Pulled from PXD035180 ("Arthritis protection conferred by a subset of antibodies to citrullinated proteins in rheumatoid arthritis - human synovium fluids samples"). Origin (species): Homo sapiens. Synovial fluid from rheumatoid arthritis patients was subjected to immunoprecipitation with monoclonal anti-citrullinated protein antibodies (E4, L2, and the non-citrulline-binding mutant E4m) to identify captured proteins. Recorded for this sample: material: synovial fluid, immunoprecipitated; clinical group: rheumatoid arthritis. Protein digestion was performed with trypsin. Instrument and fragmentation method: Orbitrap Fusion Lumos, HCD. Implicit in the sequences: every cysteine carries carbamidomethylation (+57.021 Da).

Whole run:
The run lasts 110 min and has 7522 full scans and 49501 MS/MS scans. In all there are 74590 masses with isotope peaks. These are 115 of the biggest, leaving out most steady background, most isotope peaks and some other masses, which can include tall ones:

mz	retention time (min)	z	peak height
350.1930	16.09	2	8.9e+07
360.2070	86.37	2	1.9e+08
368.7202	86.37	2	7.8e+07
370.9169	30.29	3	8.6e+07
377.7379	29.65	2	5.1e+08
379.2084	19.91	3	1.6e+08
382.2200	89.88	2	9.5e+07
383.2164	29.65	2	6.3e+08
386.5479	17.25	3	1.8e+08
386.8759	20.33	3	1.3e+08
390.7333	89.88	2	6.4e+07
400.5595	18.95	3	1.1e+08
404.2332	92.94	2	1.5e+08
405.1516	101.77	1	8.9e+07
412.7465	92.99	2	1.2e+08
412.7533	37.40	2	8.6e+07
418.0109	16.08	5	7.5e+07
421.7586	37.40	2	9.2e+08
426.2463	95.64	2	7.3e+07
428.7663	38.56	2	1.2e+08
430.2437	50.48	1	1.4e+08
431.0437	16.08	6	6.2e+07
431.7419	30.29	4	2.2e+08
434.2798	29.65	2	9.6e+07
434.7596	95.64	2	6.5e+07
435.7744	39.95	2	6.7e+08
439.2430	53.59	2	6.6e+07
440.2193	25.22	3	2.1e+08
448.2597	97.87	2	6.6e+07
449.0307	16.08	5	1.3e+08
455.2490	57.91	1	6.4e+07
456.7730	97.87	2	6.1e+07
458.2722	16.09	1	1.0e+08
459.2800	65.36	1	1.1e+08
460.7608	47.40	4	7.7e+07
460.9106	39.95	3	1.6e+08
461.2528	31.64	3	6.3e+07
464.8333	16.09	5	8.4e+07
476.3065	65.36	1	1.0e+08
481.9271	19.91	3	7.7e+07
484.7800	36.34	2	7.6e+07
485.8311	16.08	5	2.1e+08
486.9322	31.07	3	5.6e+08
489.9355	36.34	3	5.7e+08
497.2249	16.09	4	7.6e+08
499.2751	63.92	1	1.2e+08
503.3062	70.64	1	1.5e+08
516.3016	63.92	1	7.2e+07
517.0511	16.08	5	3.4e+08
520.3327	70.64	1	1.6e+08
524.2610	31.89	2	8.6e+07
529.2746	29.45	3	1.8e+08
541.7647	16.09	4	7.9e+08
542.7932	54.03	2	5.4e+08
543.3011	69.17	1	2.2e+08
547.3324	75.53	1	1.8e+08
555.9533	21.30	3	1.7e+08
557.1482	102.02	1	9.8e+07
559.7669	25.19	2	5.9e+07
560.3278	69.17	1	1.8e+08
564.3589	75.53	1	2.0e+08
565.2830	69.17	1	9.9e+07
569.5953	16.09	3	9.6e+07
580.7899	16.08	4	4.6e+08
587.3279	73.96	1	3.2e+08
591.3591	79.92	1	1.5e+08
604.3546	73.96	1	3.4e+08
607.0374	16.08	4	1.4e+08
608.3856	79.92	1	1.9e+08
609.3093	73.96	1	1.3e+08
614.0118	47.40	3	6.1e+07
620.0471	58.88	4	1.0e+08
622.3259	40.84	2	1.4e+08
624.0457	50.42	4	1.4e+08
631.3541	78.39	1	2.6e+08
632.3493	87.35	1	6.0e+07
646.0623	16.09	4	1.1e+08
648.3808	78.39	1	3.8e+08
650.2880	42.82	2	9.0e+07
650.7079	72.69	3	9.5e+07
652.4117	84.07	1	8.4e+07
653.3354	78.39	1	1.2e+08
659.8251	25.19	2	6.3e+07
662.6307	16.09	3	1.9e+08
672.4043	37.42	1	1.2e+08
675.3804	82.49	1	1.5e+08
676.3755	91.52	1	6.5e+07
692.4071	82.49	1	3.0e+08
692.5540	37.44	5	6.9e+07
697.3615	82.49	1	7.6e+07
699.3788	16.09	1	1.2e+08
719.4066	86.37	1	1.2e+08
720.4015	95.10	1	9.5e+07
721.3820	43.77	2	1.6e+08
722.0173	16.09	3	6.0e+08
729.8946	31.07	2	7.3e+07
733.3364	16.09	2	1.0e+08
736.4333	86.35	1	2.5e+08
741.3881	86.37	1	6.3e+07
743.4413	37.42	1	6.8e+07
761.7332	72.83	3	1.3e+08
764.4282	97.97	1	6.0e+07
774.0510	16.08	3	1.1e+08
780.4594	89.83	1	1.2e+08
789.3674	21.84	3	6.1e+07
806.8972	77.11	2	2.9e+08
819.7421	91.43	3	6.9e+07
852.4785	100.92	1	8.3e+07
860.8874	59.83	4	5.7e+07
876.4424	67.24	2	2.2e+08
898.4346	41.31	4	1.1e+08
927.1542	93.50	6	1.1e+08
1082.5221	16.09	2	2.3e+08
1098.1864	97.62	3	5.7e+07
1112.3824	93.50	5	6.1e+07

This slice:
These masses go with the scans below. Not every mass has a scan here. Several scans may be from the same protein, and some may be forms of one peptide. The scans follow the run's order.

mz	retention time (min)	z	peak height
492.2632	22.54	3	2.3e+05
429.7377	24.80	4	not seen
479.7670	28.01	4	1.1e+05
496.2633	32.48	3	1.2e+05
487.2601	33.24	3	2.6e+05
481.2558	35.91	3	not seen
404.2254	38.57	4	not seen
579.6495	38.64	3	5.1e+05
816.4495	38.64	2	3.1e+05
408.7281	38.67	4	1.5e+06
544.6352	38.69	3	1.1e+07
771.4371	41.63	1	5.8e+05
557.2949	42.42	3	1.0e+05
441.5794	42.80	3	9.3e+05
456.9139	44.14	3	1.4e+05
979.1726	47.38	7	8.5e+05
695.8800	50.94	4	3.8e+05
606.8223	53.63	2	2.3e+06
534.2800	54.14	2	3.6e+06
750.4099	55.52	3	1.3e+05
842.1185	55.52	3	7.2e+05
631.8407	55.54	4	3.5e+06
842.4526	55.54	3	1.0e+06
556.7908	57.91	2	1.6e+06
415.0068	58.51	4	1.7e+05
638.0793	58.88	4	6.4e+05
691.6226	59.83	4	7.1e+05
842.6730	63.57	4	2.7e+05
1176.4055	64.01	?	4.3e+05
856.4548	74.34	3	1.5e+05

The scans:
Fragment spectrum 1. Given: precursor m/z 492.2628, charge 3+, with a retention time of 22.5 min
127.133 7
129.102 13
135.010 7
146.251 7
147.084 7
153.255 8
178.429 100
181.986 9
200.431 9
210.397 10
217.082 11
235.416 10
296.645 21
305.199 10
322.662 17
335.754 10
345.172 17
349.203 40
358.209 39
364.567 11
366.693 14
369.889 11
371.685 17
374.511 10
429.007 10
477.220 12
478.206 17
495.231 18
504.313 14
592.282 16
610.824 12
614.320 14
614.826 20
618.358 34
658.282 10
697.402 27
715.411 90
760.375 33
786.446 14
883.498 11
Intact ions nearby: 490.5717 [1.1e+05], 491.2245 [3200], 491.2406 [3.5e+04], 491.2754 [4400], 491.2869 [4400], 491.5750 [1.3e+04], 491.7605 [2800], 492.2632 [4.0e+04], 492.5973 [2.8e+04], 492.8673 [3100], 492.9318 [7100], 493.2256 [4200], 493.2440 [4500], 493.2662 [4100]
Putative peptide: unidentified

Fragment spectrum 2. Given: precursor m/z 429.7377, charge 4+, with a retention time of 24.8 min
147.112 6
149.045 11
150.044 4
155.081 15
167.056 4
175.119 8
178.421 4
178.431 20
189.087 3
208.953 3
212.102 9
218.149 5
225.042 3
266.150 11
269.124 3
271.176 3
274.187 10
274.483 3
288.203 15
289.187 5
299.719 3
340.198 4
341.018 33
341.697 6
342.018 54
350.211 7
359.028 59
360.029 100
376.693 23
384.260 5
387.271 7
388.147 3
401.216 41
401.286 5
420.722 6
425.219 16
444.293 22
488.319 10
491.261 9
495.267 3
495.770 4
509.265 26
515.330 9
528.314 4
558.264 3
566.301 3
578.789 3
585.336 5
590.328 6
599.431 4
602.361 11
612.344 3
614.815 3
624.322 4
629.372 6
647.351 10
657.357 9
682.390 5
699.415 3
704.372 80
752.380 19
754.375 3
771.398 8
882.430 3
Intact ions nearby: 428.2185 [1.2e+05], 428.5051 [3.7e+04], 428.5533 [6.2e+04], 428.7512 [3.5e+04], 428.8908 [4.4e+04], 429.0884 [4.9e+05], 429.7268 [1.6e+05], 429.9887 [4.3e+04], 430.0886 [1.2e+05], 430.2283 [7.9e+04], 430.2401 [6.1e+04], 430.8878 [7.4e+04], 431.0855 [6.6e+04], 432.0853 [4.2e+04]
Putative peptide: TRQTHQPPAPNSLIR
Assignment confidence: 99%
Annotated peaks:
175.119 y1
266.150 internal PPA
271.176 y2-NH3
288.203 y2
341.697 y6-NH3++
350.211 y6++
376.693 b6++
384.260 y3-NH3
401.286 y3
425.219 b7++
488.319 y4
509.265 b9++
585.336 y5-NH3
602.361 y5
614.815 b11++
624.322 b5
657.357 y12-NH3++
682.390 y6-NH3
699.415 y6
752.380 b6

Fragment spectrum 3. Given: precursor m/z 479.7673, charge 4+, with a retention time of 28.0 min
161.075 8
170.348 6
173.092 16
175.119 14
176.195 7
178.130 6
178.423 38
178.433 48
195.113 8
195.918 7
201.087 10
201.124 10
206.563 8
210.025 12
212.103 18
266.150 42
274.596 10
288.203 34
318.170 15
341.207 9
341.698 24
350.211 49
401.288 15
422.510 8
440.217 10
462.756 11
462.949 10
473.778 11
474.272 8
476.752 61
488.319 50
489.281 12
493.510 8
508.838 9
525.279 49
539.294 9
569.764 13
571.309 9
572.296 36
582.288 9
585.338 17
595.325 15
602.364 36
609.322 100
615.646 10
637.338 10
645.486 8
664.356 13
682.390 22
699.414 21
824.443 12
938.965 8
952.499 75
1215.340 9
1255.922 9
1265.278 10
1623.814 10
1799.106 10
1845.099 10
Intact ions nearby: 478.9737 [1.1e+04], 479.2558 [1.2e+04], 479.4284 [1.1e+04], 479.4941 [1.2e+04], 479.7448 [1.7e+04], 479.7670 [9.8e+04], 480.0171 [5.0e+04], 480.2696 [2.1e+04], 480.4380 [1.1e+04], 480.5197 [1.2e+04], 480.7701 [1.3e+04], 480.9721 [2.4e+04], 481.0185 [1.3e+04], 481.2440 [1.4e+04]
Compared with scan 2, this peptide measures about 200.12 Da heavier. Recurring here: that scan's y1, y2, y3, y4, y5, y6 and y6++. Shifted by that mass, divided by the ion's charge: scan 2's b5 to 824.443 (b7 here), b6 to 952.499 (b8 here), b6++ to 476.752 (b8++ here), b7++ to 525.279 (b9++ here), b9++ to 609.322 (b11++ here).
Putative peptide: TVTRQTHQPPAPNSLIR
Assignment confidence: 99%
Annotated peaks:
175.119 y1
195.113 internal PP
201.124 b2
212.103 internal PN
266.150 internal PPA
288.203 y2
318.170 b8+++
341.207 y6-H2O++
341.698 y6-NH3++
350.211 y6++
401.288 y3
473.778 y9-H2O++
474.272 y9-NH3++
476.752 b8++
488.319 y4
525.279 b9++
585.338 y5-NH3
602.364 y5
609.322 b11++
682.390 y6-NH3
699.414 y6
824.443 b7
952.499 b8

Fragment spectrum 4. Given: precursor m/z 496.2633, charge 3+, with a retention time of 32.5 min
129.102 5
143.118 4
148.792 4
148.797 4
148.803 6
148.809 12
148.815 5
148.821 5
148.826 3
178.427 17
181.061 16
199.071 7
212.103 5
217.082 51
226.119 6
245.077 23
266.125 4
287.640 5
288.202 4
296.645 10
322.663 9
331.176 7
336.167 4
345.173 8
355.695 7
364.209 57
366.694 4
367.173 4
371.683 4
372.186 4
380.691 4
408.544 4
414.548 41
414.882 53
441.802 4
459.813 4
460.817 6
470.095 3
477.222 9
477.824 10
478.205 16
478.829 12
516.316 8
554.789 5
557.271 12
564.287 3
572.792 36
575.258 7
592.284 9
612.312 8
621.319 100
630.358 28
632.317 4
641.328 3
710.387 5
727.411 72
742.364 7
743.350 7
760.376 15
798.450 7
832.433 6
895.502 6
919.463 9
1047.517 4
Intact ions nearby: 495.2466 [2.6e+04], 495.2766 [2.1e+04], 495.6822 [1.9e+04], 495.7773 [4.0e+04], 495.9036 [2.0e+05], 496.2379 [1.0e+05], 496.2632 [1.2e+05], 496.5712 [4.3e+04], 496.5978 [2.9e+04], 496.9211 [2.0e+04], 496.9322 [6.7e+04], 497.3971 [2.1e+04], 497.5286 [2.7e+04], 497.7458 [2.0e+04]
Putative peptide: QTHQPPAPNS[+27.9949]LIR
Assignment confidence: 85%
Alternatives: other 15%
Annotated peaks:
212.103 b2-H2O
287.640 b5-H2O++
288.202 y2
296.645 b5++
336.167 b6-H2O++
345.173 b6++
355.695 y6-NH3++
364.209 y6++
367.173 b3
371.683 b7-H2O++
380.691 b7++
477.222 b4-H2O
478.205 b4-NH3
516.316 y4
564.287 a5
575.258 b5-NH3
592.284 b5
630.358 y5
710.387 y6-NH3
727.411 y6
742.364 b7-H2O
743.350 b7-NH3
760.376 b7
798.450 y7
895.502 y8

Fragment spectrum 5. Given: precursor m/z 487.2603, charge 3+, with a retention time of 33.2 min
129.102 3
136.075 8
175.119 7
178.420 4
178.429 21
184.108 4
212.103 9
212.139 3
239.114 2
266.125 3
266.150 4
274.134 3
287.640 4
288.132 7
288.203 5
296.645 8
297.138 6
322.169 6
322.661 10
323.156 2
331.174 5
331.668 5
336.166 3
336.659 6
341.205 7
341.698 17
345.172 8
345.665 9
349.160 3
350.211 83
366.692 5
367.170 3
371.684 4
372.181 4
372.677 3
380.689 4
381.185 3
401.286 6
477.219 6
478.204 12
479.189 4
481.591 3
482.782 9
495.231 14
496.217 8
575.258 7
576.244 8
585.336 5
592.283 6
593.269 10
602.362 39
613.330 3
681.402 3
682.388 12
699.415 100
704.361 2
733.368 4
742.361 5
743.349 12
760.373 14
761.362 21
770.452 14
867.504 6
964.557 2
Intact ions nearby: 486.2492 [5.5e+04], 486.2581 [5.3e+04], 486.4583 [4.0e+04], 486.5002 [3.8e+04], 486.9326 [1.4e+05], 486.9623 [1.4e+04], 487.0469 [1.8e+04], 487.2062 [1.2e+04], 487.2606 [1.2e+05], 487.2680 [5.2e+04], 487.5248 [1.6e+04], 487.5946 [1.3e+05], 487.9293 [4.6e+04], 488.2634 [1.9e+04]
Compared with scan 2, this peptide measures about 256.16 Da lighter. Recurring here: scan 2's y1, y2, y3, y5, y6 and y6++. Moved by the same mass, divided by the ion's charge: scan 2's b6 to 496.217 (b4 here), b7++ to 297.138 (b5++ here), b9++ to 381.185 (b7++ here).
Putative peptide: QTHQ[+0.9840]PPAPNSLIR
Assignment confidence: 95%
Alternatives: QTHQPPAPNSLIR via the M+1 peak 5%
Either deamidation, or the instrument picked a heavier isotope.
Annotated peaks (first sequence):
175.119 y1
212.103 b2-H2O
239.114 internal TH
266.150 internal PPA
288.132 b5-H2O++
288.203 y2
297.138 b5++
336.659 b6-H2O++
341.205 y6-H2O++
341.698 y6-NH3++
345.665 b6++
349.160 b3-H2O
350.211 y6++
367.170 b3
372.181 b7-H2O++
381.185 b7++
401.286 y3
478.204 b4-H2O
479.189 b4-NH3
482.782 y9++
496.217 b4
575.258 b5-H2O
576.244 b5-NH3
585.336 y5-NH3
593.269 b5
602.362 y5
681.402 y6-H2O
682.388 y6-NH3
699.415 y6
733.368 a7
743.349 b7-H2O
761.362 b7
770.452 y7
867.504 y8
964.557 y9

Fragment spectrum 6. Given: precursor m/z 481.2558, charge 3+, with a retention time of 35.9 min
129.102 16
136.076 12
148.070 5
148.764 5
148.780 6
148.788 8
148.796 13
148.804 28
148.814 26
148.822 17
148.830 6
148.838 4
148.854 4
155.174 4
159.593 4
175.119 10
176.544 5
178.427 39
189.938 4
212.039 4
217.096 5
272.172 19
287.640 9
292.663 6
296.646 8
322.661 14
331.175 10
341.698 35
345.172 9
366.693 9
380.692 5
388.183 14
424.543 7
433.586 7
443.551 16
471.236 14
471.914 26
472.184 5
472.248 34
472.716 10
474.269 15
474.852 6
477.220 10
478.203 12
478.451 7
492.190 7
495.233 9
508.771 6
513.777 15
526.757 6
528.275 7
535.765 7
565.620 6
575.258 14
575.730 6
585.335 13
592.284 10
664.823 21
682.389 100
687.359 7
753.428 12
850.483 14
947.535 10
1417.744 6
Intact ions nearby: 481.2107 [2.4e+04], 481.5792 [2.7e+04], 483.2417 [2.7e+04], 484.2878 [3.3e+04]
Compared with scan 4, the neutral mass is about 45.02 Da lighter. Shared peaks include that scan's b5, b5++, b6++ and b7++. Moved by the same mass, divided by the ion's charge: scan 4's y5 to 585.335, y6 to 682.389, y6++ to 341.698, y7 to 753.428, y8 to 850.483.
Putative peptide: QTHQPPAPN[-17.0265]SLIR
Assignment confidence: 70%
Alternatives: other 30%
Annotated peaks:
175.119 y1
287.640 b5-H2O++
296.646 b5++
341.698 y6++
345.172 b6++
380.692 b7++
474.269 y9++
477.220 b4-H2O
478.203 b4-NH3
495.233 b4
575.258 b5-NH3
585.335 y5
592.284 b5
682.389 y6
753.428 y7
850.483 y8
947.535 y9

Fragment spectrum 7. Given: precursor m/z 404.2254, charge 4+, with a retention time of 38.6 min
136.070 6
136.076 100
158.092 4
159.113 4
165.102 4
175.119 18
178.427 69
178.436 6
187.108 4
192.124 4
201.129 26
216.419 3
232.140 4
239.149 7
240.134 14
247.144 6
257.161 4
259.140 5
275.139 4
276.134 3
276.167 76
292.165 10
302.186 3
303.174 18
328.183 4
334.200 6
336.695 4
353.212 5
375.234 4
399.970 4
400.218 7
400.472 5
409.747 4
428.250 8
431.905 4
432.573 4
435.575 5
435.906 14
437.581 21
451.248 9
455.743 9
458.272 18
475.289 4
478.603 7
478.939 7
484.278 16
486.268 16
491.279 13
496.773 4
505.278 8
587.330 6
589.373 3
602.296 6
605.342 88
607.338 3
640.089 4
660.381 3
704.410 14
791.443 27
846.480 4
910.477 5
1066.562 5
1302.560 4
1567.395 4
Putative peptide: YKQKFQSVFT[-18.0106]VTR
Assignment confidence: 90%
Annotated peaks:
136.076 imm. Y
158.092 y1-NH3
159.113 internal SV-CO
175.119 y1
187.108 internal SV
247.144 internal VF
257.161 internal KQ
259.140 y2-NH3
275.139 b2-NH3
276.134 internal FQ
276.167 y2
292.165 b2
303.174 y5++
375.234 y3
399.970 prec-NH3++++
400.218 prec-NH3++++ M+1
400.472 prec-NH3++++ M+2
451.248 y8-H2O++
455.743 b7++
458.272 y4
484.278 y12+++
505.278 b8++
587.330 y5-H2O
605.342 y5
704.410 y6
791.443 y7
910.477 b7
1066.562 y9

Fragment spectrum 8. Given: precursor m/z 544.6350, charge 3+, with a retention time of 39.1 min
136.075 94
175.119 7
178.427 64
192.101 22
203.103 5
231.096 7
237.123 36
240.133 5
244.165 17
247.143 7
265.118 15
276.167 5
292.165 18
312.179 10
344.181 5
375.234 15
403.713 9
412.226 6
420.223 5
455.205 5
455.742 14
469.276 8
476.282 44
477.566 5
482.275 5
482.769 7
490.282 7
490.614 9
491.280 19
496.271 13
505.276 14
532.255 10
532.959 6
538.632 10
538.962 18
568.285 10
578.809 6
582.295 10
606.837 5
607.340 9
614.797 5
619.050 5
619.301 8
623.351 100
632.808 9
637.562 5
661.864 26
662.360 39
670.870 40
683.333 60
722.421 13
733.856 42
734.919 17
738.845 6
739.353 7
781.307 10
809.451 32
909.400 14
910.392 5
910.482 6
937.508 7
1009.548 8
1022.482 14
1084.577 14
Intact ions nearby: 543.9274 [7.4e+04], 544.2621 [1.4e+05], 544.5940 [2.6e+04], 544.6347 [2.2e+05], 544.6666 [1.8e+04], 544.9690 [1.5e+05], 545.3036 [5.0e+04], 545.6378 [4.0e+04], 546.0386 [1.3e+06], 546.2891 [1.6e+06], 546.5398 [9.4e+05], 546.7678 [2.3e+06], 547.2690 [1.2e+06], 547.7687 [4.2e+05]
Relative to scan 7, this peptide measures about 18.01 Da heavier. The peaks in common include that scan's b2, b7, b7++, b8++, y1, y2 and y3. Shifted by that mass, divided by the ion's charge: scan 7's y4 to 476.282, y5 to 623.351, y5++ to 312.179, y6 to 722.421, y7 to 809.451.
Putative peptide: YKQKFQSVFTVTR
Assignment confidence: 99%
Annotated peaks:
136.075 imm. Y
175.119 y1
247.143 internal VF
276.167 y2
292.165 b2
312.179 y5++
375.234 y3
403.713 b6-NH3++
412.226 b6++
420.223 b3
455.742 b7++
476.282 y4
490.282 y12+++
490.614 y12+++ M+1
496.271 b8-H2O++
505.276 b8++
538.632 prec-H2O+++
538.962 prec-NH3+++
578.809 b9++
606.837 y10++
623.351 y5
661.864 y11-H2O++
662.360 y11-NH3++
670.870 y11++
722.421 y6
734.919 y12++
809.451 y7
910.482 b7
937.508 y8
1009.548 b8
1084.577 y9

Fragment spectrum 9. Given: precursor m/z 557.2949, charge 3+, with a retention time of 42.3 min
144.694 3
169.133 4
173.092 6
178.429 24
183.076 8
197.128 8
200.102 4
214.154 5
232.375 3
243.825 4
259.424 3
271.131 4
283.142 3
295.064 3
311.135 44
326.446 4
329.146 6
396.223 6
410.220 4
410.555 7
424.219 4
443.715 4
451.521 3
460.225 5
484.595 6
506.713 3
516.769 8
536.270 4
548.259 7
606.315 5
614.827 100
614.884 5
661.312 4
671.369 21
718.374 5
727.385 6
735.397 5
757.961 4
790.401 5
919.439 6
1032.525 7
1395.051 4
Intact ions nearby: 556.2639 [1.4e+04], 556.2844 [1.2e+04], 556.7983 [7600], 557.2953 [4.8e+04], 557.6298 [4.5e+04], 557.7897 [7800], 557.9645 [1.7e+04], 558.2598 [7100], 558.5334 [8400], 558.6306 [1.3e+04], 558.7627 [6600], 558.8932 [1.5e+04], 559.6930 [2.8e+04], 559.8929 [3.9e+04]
Putative peptide: EAQLPVIENKVCNR
Assignment confidence: 99%
Annotated peaks:
169.133 internal PV-CO
173.092 a2
183.076 b2-H2O
197.128 internal PV
200.102 internal AQ
311.135 b3-H2O
329.146 b3
424.219 b4-H2O
460.225 y7++
516.769 y8++
548.259 y4
606.315 y10-NH3++
614.827 y10++
671.369 y11++
735.397 y12++
790.401 y6
919.439 y7
1032.525 y8

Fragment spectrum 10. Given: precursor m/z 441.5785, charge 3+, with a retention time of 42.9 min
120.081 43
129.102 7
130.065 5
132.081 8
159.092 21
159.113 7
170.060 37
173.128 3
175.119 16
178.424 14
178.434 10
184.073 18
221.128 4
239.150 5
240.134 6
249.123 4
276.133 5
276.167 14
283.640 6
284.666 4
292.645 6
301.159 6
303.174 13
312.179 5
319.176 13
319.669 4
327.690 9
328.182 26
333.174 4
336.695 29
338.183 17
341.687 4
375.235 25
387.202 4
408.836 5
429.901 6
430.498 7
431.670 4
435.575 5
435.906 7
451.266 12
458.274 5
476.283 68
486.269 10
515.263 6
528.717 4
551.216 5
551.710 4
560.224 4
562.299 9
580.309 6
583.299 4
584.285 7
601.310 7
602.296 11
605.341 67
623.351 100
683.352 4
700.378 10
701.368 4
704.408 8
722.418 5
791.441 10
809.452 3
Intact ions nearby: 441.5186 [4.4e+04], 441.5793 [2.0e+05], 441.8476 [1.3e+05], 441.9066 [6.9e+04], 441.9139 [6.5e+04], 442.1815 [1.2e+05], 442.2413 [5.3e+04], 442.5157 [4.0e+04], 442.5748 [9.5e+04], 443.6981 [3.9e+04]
Against scan 7, this peptide measures about 291.16 Da lighter. Recurring here: that scan's y1, y2, y3 and y7.
Putative peptide: QKFQS[-18.0106]VFTVTR
Assignment confidence: 90%
Annotated peaks:
120.081 b2-H2O++
175.119 y1
221.128 internal FT-CO
239.150 b2-H2O
240.134 b2-NH3
249.123 internal FT
276.133 internal FQ
276.167 y2
292.645 b5-NH3++
301.159 b5++
303.174 y5-H2O++
312.179 y5++
341.687 b6-H2O++
375.235 y3
387.202 b3-NH3
435.575 prec-H2O+++
435.906 prec-NH3+++
458.274 y4-H2O
476.283 y4
515.263 b4-NH3
583.299 b5-H2O
584.285 b5-NH3
601.310 b5
605.341 y5-H2O
623.351 y5
683.352 b6-NH3
700.378 b6
704.408 y6-H2O
722.418 y6
791.441 y7

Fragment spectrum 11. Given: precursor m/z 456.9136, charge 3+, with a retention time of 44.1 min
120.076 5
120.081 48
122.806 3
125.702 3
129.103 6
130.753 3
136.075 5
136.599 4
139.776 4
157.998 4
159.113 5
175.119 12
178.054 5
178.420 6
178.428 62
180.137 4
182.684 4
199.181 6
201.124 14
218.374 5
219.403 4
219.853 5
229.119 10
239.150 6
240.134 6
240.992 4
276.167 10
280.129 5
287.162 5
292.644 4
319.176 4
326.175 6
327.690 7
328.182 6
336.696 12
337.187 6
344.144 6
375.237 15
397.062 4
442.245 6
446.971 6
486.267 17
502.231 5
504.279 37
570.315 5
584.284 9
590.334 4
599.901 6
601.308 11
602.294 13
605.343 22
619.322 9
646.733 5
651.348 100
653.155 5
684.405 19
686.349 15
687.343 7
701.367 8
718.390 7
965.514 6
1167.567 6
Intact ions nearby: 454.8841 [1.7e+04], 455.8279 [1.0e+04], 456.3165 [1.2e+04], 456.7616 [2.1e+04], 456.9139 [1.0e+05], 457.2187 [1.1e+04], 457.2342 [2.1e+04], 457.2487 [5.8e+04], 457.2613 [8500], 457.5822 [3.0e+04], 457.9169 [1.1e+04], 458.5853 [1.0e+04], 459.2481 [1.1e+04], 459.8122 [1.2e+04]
Against scan 10, this peptide measures about 46.01 Da heavier. Shared peaks include scan 10's y1, y2 and y3.
Putative peptide: QKFQSVFT[+27.9949]VTR
Assignment confidence: 90%
Annotated peaks:
120.081 b2-H2O++
175.119 y1
201.124 internal VT
229.119 internal T[+27.9949]V
239.150 b2-H2O
240.134 b2-NH3
276.167 y2
326.175 y5++
375.237 y3
486.267 y4-H2O
504.279 y4
601.308 b5-H2O
602.294 b5-NH3
619.322 b5
651.348 y5
701.367 b6-NH3
718.390 b6
965.514 y8

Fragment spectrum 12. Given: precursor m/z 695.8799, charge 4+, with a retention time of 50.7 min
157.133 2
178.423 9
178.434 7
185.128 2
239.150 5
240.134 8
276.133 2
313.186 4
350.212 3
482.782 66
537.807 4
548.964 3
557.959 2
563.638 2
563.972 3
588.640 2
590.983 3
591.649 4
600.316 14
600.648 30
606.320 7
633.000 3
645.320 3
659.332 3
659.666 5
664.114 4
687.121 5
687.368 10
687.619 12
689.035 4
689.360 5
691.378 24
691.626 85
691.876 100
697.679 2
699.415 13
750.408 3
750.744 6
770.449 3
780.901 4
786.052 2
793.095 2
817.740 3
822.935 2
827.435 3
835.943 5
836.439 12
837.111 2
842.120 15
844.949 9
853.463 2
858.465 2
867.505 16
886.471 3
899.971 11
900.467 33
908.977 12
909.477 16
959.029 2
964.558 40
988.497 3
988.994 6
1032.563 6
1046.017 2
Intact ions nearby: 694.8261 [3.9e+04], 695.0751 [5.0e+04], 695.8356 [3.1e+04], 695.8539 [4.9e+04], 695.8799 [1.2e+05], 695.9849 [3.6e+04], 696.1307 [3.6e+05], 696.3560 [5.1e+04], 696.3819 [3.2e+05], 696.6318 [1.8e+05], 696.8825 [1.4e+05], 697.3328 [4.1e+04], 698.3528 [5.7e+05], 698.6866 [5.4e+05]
Against scan 3, this peptide measures about 864.45 Da heavier. The peaks in common include scan 3's y6 and y6++. Shifted by that mass, divided by the ion's charge: scan 3's b8++ to 908.977 (b15++ here), b8+++ to 606.320 (b15+++ here).
Putative peptide: QKFQSVFTVTRQTHQPPAPNSLIR
Assignment confidence: 90%
Annotated peaks:
239.150 b2-H2O
240.134 b2-NH3
276.133 internal FQ
350.212 y6++
482.782 y9++
537.807 y10-H2O++
563.638 b14+++
563.972 b14+++ M+1
606.320 b15+++
691.378 prec-H2O++++
691.626 prec-NH3++++
691.876 prec-NH3++++ M+1
699.415 y6
750.408 y20+++
750.744 y20+++ M+1
770.449 y7
793.095 y21+++
835.943 b14-H2O++
836.439 b14-NH3++
842.120 y22+++
844.949 b14++
858.465 y15++
867.505 y8
899.971 b15-H2O++
900.467 b15-NH3++
908.977 b15++
909.477 b15++ M+1
964.558 y9

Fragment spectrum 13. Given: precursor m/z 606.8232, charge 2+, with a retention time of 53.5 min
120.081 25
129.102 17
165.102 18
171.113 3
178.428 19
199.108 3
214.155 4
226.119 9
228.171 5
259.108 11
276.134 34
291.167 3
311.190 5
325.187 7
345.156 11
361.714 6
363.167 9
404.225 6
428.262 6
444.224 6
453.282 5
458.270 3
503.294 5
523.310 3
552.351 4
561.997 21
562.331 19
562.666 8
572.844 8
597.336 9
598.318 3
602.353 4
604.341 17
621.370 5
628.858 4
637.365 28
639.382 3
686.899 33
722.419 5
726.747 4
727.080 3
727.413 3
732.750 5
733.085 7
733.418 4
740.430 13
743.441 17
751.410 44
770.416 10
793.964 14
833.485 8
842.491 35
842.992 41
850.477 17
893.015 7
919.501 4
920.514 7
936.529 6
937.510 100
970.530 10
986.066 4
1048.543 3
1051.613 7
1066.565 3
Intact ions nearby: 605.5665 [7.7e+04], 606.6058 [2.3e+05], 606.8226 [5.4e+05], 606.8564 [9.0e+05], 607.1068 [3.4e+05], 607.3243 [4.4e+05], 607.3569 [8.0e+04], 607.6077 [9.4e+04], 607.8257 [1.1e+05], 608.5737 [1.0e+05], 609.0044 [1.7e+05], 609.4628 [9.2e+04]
Putative peptide: FQSVFTVTRQ
Assignment confidence: 99%
Annotated peaks:
120.081 imm. F
259.108 b2-NH3
276.134 b2
345.156 b3-H2O
363.167 b3
404.225 y3
444.224 b4-H2O
458.270 internal TVTR
503.294 y4
604.341 y5
751.410 y6
850.477 y7
919.501 y8-H2O
937.510 y8
1066.565 b9

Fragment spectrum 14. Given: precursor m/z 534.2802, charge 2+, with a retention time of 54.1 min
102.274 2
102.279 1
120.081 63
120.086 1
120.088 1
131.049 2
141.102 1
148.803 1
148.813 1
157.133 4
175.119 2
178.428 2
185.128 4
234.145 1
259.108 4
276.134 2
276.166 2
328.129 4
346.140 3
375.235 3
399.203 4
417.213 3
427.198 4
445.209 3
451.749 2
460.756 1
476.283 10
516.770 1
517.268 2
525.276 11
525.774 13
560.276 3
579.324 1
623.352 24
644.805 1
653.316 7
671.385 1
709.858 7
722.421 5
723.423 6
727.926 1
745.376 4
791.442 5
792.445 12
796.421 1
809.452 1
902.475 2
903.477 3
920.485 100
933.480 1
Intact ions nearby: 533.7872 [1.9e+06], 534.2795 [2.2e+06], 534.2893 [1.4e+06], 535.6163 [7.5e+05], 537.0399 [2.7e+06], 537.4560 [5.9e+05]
Compared with scan 8, this peptide measures about 564.34 Da lighter. The peaks in common include that scan's y1, y2, y3, y4, y5, y6 and y7. Shifted by that mass: scan 8's b7 to 346.140 (b3 here), b8 to 445.209 (b4 here).
Putative peptide: FQ[-17.0265]SVFTVTR
Assignment confidence: 75%
Alternatives: other 25%
Annotated peaks:
120.081 imm. F
175.119 y1
259.108 b2
276.166 y2
328.129 b3-H2O
346.140 b3
375.235 y3
417.213 a4
427.198 b4-H2O
445.209 b4
476.283 y4
525.276 prec-H2O++
525.774 prec-H2O++ M+1
623.352 y5
722.421 y6
791.442 y7-H2O
809.452 y7
902.475 y8-H2O
903.477 y8-H2O M+1
920.485 y8

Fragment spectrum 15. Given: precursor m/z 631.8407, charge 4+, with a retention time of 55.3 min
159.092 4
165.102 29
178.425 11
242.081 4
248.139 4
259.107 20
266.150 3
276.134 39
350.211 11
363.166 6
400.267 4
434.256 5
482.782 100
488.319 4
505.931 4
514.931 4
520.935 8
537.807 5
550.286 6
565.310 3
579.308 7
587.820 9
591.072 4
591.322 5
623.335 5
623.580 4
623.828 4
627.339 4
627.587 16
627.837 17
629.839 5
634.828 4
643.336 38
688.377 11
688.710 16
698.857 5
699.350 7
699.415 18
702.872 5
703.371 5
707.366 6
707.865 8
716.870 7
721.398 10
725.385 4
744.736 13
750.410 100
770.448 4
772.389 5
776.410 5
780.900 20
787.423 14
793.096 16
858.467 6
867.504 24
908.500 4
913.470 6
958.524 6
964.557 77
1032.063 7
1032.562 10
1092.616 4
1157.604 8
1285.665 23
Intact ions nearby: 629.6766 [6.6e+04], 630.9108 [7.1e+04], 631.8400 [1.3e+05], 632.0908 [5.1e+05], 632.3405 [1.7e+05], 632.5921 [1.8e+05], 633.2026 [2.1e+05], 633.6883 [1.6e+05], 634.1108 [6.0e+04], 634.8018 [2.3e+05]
Compared with scan 12, the neutral mass is about 256.16 Da lighter. Recurring here: scan 12's y6++, y7, y8, y9, y9++, y15++, y20+++ and y21+++. Shifted by that mass, divided by the ion's charge: that scan's b14++ to 716.870 (b12++ here), b15++ to 780.900 (b13++ here), b15+++ to 520.935 (b13+++ here).
Putative peptide: FQSVFTVTRQTHQPPAPNSLIR
Assignment confidence: 99%
Annotated peaks:
248.139 a2
259.107 b2-NH3
266.150 internal PPA
276.134 b2
350.211 y6++
363.166 b3
434.256 y8++
482.782 y9++
488.319 y4
520.935 b13+++
537.807 y10-H2O++
627.339 prec-H2O++++
627.587 prec-NH3++++
627.837 prec-NH3++++ M+1
688.377 y18+++
688.710 y18+++ M+1
699.415 y6
707.865 b12-H2O++
716.870 b12++
721.398 y19+++
750.410 y20+++
770.448 y7
772.389 b13-NH3++
780.900 b13++
793.096 y21+++
858.467 y15++
867.504 y8
913.470 b16++
958.524 y17++
964.557 y9
1032.063 y18++
1032.562 y18++ M+1
1092.616 y10

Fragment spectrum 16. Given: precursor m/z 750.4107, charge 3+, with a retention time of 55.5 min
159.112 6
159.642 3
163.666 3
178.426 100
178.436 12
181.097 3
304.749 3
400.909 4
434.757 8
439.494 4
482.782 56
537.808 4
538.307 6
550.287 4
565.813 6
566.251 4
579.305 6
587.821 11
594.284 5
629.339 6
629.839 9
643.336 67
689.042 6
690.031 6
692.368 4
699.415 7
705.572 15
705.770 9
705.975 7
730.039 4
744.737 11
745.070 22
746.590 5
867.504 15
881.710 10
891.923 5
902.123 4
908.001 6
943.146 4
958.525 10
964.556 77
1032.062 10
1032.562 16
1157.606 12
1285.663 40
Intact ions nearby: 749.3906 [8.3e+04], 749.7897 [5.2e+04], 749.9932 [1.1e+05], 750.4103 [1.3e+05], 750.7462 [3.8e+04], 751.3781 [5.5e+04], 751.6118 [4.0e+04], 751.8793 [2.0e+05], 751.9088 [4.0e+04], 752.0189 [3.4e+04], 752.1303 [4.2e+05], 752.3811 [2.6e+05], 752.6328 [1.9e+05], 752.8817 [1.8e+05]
Relative to scan 15, the neutral mass is about 275.12 Da lighter. The two peak together, so the shorter may have broken off the longer in the ion source. Shared peaks include scan 15's y6, y8, y9, y9++, y17++ and y18++. Shifted by that mass, divided by the ion's charge: that scan's b12++ to 579.305 (b10++ here), b13++ to 643.336 (b11++ here).
Putative peptide: SVFTVTRQTHQPPAPNSLIR
Assignment confidence: 90%
Annotated peaks:
159.112 a2
482.782 y9++
537.808 y10-H2O++
579.305 b10++
643.336 b11++
699.415 y6
744.737 prec-NH3+++
745.070 prec-NH3+++ M+1
867.504 y8
908.001 y16++
958.525 y17++
964.556 y9
1032.062 y18++
1032.562 y18++ M+1
1157.606 b10
1285.663 b11

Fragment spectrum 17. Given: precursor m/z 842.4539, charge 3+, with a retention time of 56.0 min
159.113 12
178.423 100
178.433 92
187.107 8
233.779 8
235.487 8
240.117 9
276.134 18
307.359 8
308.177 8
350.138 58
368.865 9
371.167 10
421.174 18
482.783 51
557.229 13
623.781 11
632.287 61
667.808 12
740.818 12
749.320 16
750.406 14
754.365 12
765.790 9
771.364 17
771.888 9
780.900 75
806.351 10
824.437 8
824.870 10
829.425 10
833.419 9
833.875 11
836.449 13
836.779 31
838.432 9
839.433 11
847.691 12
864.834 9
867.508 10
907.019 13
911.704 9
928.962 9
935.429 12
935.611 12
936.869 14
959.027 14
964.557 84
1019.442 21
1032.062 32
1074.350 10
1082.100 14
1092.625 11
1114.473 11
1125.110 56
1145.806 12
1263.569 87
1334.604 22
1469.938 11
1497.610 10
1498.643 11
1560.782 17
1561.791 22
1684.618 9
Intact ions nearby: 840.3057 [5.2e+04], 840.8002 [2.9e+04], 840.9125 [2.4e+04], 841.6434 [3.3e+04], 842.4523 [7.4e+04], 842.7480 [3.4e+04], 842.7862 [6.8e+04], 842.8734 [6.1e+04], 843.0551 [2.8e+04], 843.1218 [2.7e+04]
Putative peptide: FQSVFTVTRQTHQPPAPNSLIR via the M+1 peak
Assignment confidence: 60%
Alternatives: other 40%
Annotated peaks:
276.134 b2
482.783 y9++
750.406 y20+++
771.888 b13-H2O++
780.900 b13++
829.425 b14++
836.449 prec-NH3+++
836.779 prec-NH3+++ M+1
867.508 y8
964.557 y9
1032.062 y18++
1092.625 y10
1125.110 y20++
1560.782 b13
1561.791 b13 M+1

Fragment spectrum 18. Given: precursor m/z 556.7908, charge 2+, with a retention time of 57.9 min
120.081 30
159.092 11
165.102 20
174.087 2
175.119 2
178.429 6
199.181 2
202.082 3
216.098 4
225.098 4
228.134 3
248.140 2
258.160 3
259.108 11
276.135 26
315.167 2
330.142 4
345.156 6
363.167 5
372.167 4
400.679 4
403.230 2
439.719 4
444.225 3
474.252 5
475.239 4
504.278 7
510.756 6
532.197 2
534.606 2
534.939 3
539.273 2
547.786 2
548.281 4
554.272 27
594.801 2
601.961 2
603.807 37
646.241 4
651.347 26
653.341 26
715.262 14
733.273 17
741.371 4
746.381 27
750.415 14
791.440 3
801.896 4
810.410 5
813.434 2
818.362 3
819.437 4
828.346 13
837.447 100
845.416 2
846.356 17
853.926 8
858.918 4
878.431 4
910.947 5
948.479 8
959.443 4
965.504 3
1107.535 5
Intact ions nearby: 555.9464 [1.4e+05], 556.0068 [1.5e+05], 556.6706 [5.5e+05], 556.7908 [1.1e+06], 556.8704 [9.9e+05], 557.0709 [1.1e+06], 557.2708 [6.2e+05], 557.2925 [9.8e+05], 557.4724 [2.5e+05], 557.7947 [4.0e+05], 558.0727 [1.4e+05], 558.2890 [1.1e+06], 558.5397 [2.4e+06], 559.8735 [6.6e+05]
Relative to scan 11, this peptide measures about 256.15 Da lighter. Shared peaks include that scan's y1, y4, y5 and y8. Moved by the same mass: scan 11's b5 to 363.167 (b3 here).
Putative peptide: FQSVFTVT[+27.9949]R
Assignment confidence: 85%
Alternatives: other 15%
Annotated peaks:
120.081 imm. F
175.119 y1
216.098 internal QS
248.140 a2
259.108 b2-NH3
276.135 b2
315.167 internal QSV
345.156 b3-H2O
363.167 b3
403.230 y3
444.225 b4-H2O
474.252 y8-H2O++
504.278 y4
547.786 prec-H2O++
548.281 prec-NH3++
651.347 y5
750.415 y6
819.437 y7-H2O
837.447 y7
948.479 y8-NH3
965.504 y8

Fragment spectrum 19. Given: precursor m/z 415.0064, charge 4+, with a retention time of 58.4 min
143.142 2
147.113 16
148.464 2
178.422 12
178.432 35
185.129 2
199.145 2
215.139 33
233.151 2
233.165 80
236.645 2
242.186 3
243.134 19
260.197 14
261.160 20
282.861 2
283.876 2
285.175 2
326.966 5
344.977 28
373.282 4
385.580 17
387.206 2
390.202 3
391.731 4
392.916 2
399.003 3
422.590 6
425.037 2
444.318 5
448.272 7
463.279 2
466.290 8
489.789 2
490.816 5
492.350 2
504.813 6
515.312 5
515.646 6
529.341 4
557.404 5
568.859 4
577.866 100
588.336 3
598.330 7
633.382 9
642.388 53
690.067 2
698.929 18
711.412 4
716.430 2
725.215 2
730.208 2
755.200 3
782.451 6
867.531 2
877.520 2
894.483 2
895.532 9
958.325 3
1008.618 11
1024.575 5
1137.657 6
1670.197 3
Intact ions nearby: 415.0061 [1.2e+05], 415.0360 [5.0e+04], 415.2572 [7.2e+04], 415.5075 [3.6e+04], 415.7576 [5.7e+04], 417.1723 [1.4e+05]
Putative peptide: LFLEPTRKDIALLK
Assignment confidence: 99%
Annotated peaks:
147.113 y1
185.129 internal IA
215.139 internal LE-CO
233.165 a2
242.186 y2-H2O
243.134 internal LE
260.197 y2
261.160 b2
373.282 y3
385.580 y10+++
390.202 internal FLE
444.318 y4
466.290 y12+++
515.312 y13+++
515.646 y13+++ M+1
529.341 y9++
557.404 y5
568.859 y10-H2O++
577.866 y10++
598.330 internal PTRKD
633.382 y11-H2O++
642.388 y11++
698.929 y12++
711.412 internal PTRKDI

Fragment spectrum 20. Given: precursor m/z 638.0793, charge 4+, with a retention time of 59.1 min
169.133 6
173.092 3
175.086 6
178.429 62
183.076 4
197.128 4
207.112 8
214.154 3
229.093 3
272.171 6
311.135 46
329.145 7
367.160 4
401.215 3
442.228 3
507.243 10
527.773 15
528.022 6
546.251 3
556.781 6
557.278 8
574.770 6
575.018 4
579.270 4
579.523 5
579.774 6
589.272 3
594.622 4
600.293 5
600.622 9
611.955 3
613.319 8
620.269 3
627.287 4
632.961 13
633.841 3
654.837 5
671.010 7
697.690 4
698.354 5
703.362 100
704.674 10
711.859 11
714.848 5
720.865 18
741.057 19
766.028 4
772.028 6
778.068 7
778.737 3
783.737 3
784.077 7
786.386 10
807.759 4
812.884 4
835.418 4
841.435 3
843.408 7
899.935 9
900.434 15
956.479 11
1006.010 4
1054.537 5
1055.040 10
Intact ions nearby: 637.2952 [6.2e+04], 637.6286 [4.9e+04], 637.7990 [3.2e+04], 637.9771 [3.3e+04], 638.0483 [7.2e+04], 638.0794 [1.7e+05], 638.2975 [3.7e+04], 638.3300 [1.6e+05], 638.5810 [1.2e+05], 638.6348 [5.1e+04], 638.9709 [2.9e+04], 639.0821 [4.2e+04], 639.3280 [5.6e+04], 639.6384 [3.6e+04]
Against scan 9, the neutral mass is about 879.43 Da heavier. The peaks in common include scan 9's b3. Shifted by that mass, divided by the ion's charge: that scan's y7++ to 899.935 (y14++ here), y8++ to 956.479 (y15++ here).
Putative peptide: EAQLPVIENKVCNRYEFLNGR
Assignment confidence: 90%
Annotated peaks:
169.133 internal PV-CO
173.092 a2
183.076 b2-H2O
197.128 internal PV
311.135 b3-H2O
329.145 b3
442.228 b4
527.773 y8++
557.278 y13+++
600.293 y14+++
600.622 y14+++ M+1
671.010 y16+++
697.690 b17+++
703.362 y17+++
741.057 y18+++
783.737 y19+++
784.077 y19+++ M+1
835.418 y13++
899.935 y14++
900.434 y14++ M+1
956.479 y15++
1006.010 y16++
1054.537 y8

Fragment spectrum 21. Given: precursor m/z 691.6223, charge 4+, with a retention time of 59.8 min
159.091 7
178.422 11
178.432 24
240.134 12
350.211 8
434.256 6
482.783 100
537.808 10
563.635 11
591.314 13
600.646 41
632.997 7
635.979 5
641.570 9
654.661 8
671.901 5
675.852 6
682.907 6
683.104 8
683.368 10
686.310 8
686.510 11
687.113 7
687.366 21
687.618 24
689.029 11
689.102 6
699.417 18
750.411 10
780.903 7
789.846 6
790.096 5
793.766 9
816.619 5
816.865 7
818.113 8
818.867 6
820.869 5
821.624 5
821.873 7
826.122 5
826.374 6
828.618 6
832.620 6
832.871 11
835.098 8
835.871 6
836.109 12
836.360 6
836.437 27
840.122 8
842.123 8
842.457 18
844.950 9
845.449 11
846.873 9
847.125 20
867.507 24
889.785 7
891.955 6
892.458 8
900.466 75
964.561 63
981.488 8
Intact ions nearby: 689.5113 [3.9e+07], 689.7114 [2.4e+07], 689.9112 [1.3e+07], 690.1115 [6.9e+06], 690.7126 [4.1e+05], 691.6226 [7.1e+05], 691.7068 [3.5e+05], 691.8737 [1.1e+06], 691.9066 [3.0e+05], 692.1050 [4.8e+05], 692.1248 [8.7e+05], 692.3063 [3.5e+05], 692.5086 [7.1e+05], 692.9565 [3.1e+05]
Against scan 12, this peptide measures about 17.03 Da lighter. Shared peaks include that scan's y6, y6++, y8, y9, y9++, y20+++ and y22+++. Moved by the same mass, divided by the ion's charge: scan 12's b14++ to 836.437, b15++ to 900.466, b15+++ to 600.646.
Putative peptide: [-17.0265]-QKFQSVFTVTRQTHQPPAPNSLIR
Assignment confidence: 90%
Annotated peaks:
240.134 b2
350.211 y6++
434.256 y8++
482.783 y9++
537.808 y10-H2O++
600.646 b15+++
632.997 b16+++
687.366 prec-NH3++++
687.618 prec-NH3++++ M+1
689.029 b18+++
699.417 y6
750.411 y20+++
836.437 b14++
842.123 y22+++
842.457 y22+++ M+1
867.507 y8
891.955 b15-NH3++
892.458 b15-NH3++ M+1
900.466 b15++
964.561 y9

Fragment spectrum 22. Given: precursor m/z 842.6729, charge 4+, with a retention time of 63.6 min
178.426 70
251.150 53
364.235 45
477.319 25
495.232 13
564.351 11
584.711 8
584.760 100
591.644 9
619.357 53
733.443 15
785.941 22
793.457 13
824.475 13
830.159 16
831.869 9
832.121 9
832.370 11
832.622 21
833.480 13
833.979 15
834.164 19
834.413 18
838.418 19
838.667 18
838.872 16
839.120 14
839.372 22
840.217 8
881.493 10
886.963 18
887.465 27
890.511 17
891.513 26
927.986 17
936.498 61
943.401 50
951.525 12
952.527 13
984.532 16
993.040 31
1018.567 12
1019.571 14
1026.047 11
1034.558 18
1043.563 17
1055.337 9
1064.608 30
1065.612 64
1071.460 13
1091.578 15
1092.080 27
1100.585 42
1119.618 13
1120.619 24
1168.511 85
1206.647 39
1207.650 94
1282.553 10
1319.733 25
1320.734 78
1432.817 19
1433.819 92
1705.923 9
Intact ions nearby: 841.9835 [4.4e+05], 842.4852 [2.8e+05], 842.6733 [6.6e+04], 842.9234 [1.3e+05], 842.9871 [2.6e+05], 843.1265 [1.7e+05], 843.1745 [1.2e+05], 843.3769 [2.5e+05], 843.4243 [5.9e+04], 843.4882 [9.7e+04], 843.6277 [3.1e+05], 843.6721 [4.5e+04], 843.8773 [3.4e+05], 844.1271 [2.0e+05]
Putative peptide: QTHQPPAPNSLIRFNAVLTNPQGDYDTSTGK
Assignment confidence: 90%
Annotated peaks:
495.232 b4
584.760 y11++
591.644 b16+++
838.418 prec-NH3++++
838.667 prec-NH3++++ M+1
886.963 b16++
887.465 b16++ M+1
927.986 b17-NH3++
936.498 b17++
943.401 y9
984.532 b18-NH3++
993.040 b18++
1034.558 b19-H2O++
1043.563 b19++
1071.460 y10
1091.578 b20-H2O++
1092.080 b20-NH3++
1100.585 b20++
1168.511 y11
1282.553 y12

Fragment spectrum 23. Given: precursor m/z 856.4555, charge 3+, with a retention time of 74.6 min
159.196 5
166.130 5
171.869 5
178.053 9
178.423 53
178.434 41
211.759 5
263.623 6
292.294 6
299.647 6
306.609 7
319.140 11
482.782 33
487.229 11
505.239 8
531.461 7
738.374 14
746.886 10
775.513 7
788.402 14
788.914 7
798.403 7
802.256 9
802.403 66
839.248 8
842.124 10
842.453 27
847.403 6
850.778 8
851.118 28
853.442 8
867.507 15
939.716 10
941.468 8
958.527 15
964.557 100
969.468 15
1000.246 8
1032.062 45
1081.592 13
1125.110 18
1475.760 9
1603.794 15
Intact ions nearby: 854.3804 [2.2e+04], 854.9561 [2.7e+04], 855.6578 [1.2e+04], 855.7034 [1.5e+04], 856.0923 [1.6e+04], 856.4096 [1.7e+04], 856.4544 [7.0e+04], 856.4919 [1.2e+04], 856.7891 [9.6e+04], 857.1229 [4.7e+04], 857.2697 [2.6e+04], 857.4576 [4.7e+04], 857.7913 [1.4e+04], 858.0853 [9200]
Putative peptide: [+43.0058]-FQSVFTVTRQTHQPPAPNSLIR
Assignment confidence: 35%
Alternatives: other 65%
Annotated peaks:
319.140 b2
482.782 y9++
487.229 b4-H2O
505.239 b4
738.374 b12++
802.403 b13++
850.778 prec-NH3+++
867.507 y8
958.527 y17++
964.557 y9
1032.062 y18++
1081.592 y19++
1125.110 y20++
1603.794 b13

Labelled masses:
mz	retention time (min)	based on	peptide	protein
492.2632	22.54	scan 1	no label	-
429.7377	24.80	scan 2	TRQTHQPPAPNSLIR	C1QC
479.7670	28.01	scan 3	TVTRQTHQPPAPNSLIR	C1QC
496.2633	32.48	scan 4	QTHQPPAPNS[+27.9949]LIR	C1QC
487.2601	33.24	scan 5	QTHQ[+0.9840]PPAPNSLIR	C1QC
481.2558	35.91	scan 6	QTHQPPAPN[-17.0265]SLIR (uncertain)	C1QC, if the peptide is right
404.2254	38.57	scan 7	YKQKFQSVFT[-18.0106]VTR	C1QC
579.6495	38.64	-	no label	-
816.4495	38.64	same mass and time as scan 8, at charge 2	YKQKFQSVFTVTR	C1QC
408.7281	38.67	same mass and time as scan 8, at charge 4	YKQKFQSVFTVTR	C1QC
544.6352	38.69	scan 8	YKQKFQSVFTVTR	C1QC
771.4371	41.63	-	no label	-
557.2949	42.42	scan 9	EAQLPVIENKVCNR	PLG
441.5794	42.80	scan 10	QKFQS[-18.0106]VFTVTR	C1QC
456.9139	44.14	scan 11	QKFQSVFT[+27.9949]VTR	C1QC
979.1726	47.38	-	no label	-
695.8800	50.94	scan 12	QKFQSVFTVTRQTHQPPAPNSLIR	C1QC
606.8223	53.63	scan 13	FQSVFTVTRQ	C1QC
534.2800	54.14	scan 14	FQ[-17.0265]SVFTVTR (uncertain)	C1QC, if the peptide is right
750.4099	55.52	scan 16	SVFTVTRQTHQPPAPNSLIR	C1QC
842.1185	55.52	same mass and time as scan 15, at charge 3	FQSVFTVTRQTHQPPAPNSLIR	C1QC
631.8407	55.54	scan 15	FQSVFTVTRQTHQPPAPNSLIR	C1QC
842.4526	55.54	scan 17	FQSVFTVTRQTHQPPAPNSLIR via the M+1 peak (uncertain)	C1QC, if the peptide is right
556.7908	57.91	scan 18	FQSVFTVT[+27.9949]R	C1QC
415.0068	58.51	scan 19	LFLEPTRKDIALLK	PLG
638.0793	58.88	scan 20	EAQLPVIENKVCNRYEFLNGR	PLG
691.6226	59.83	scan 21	[-17.0265]-QKFQSVFTVTRQTHQPPAPNSLIR	C1QC
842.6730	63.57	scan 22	QTHQPPAPNSLIRFNAVLTNPQGDYDTSTGK	C1QC
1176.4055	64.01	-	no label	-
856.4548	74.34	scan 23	[+43.0058]-FQSVFTVTRQTHQPPAPNSLIR (only a guess)	C1QC, if the peptide is right

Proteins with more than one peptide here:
- Scans 2, 3, 4, 5, 7, 8, 10, 11, 12, 13, 15, 16, 18, 21 and 22: 11 peptides of Complement C1q subcomponent subunit C (C1QC, P02747). These scans cover residues 114-157 of its 245 residues. Scans 6, 14, 17 and 23 may belong here too.
- Scans 9, 19 and 20: 3 peptides of Plasminogen (PLG, P00747). These scans cover residues 657-670 and 718-738 of its 810 residues.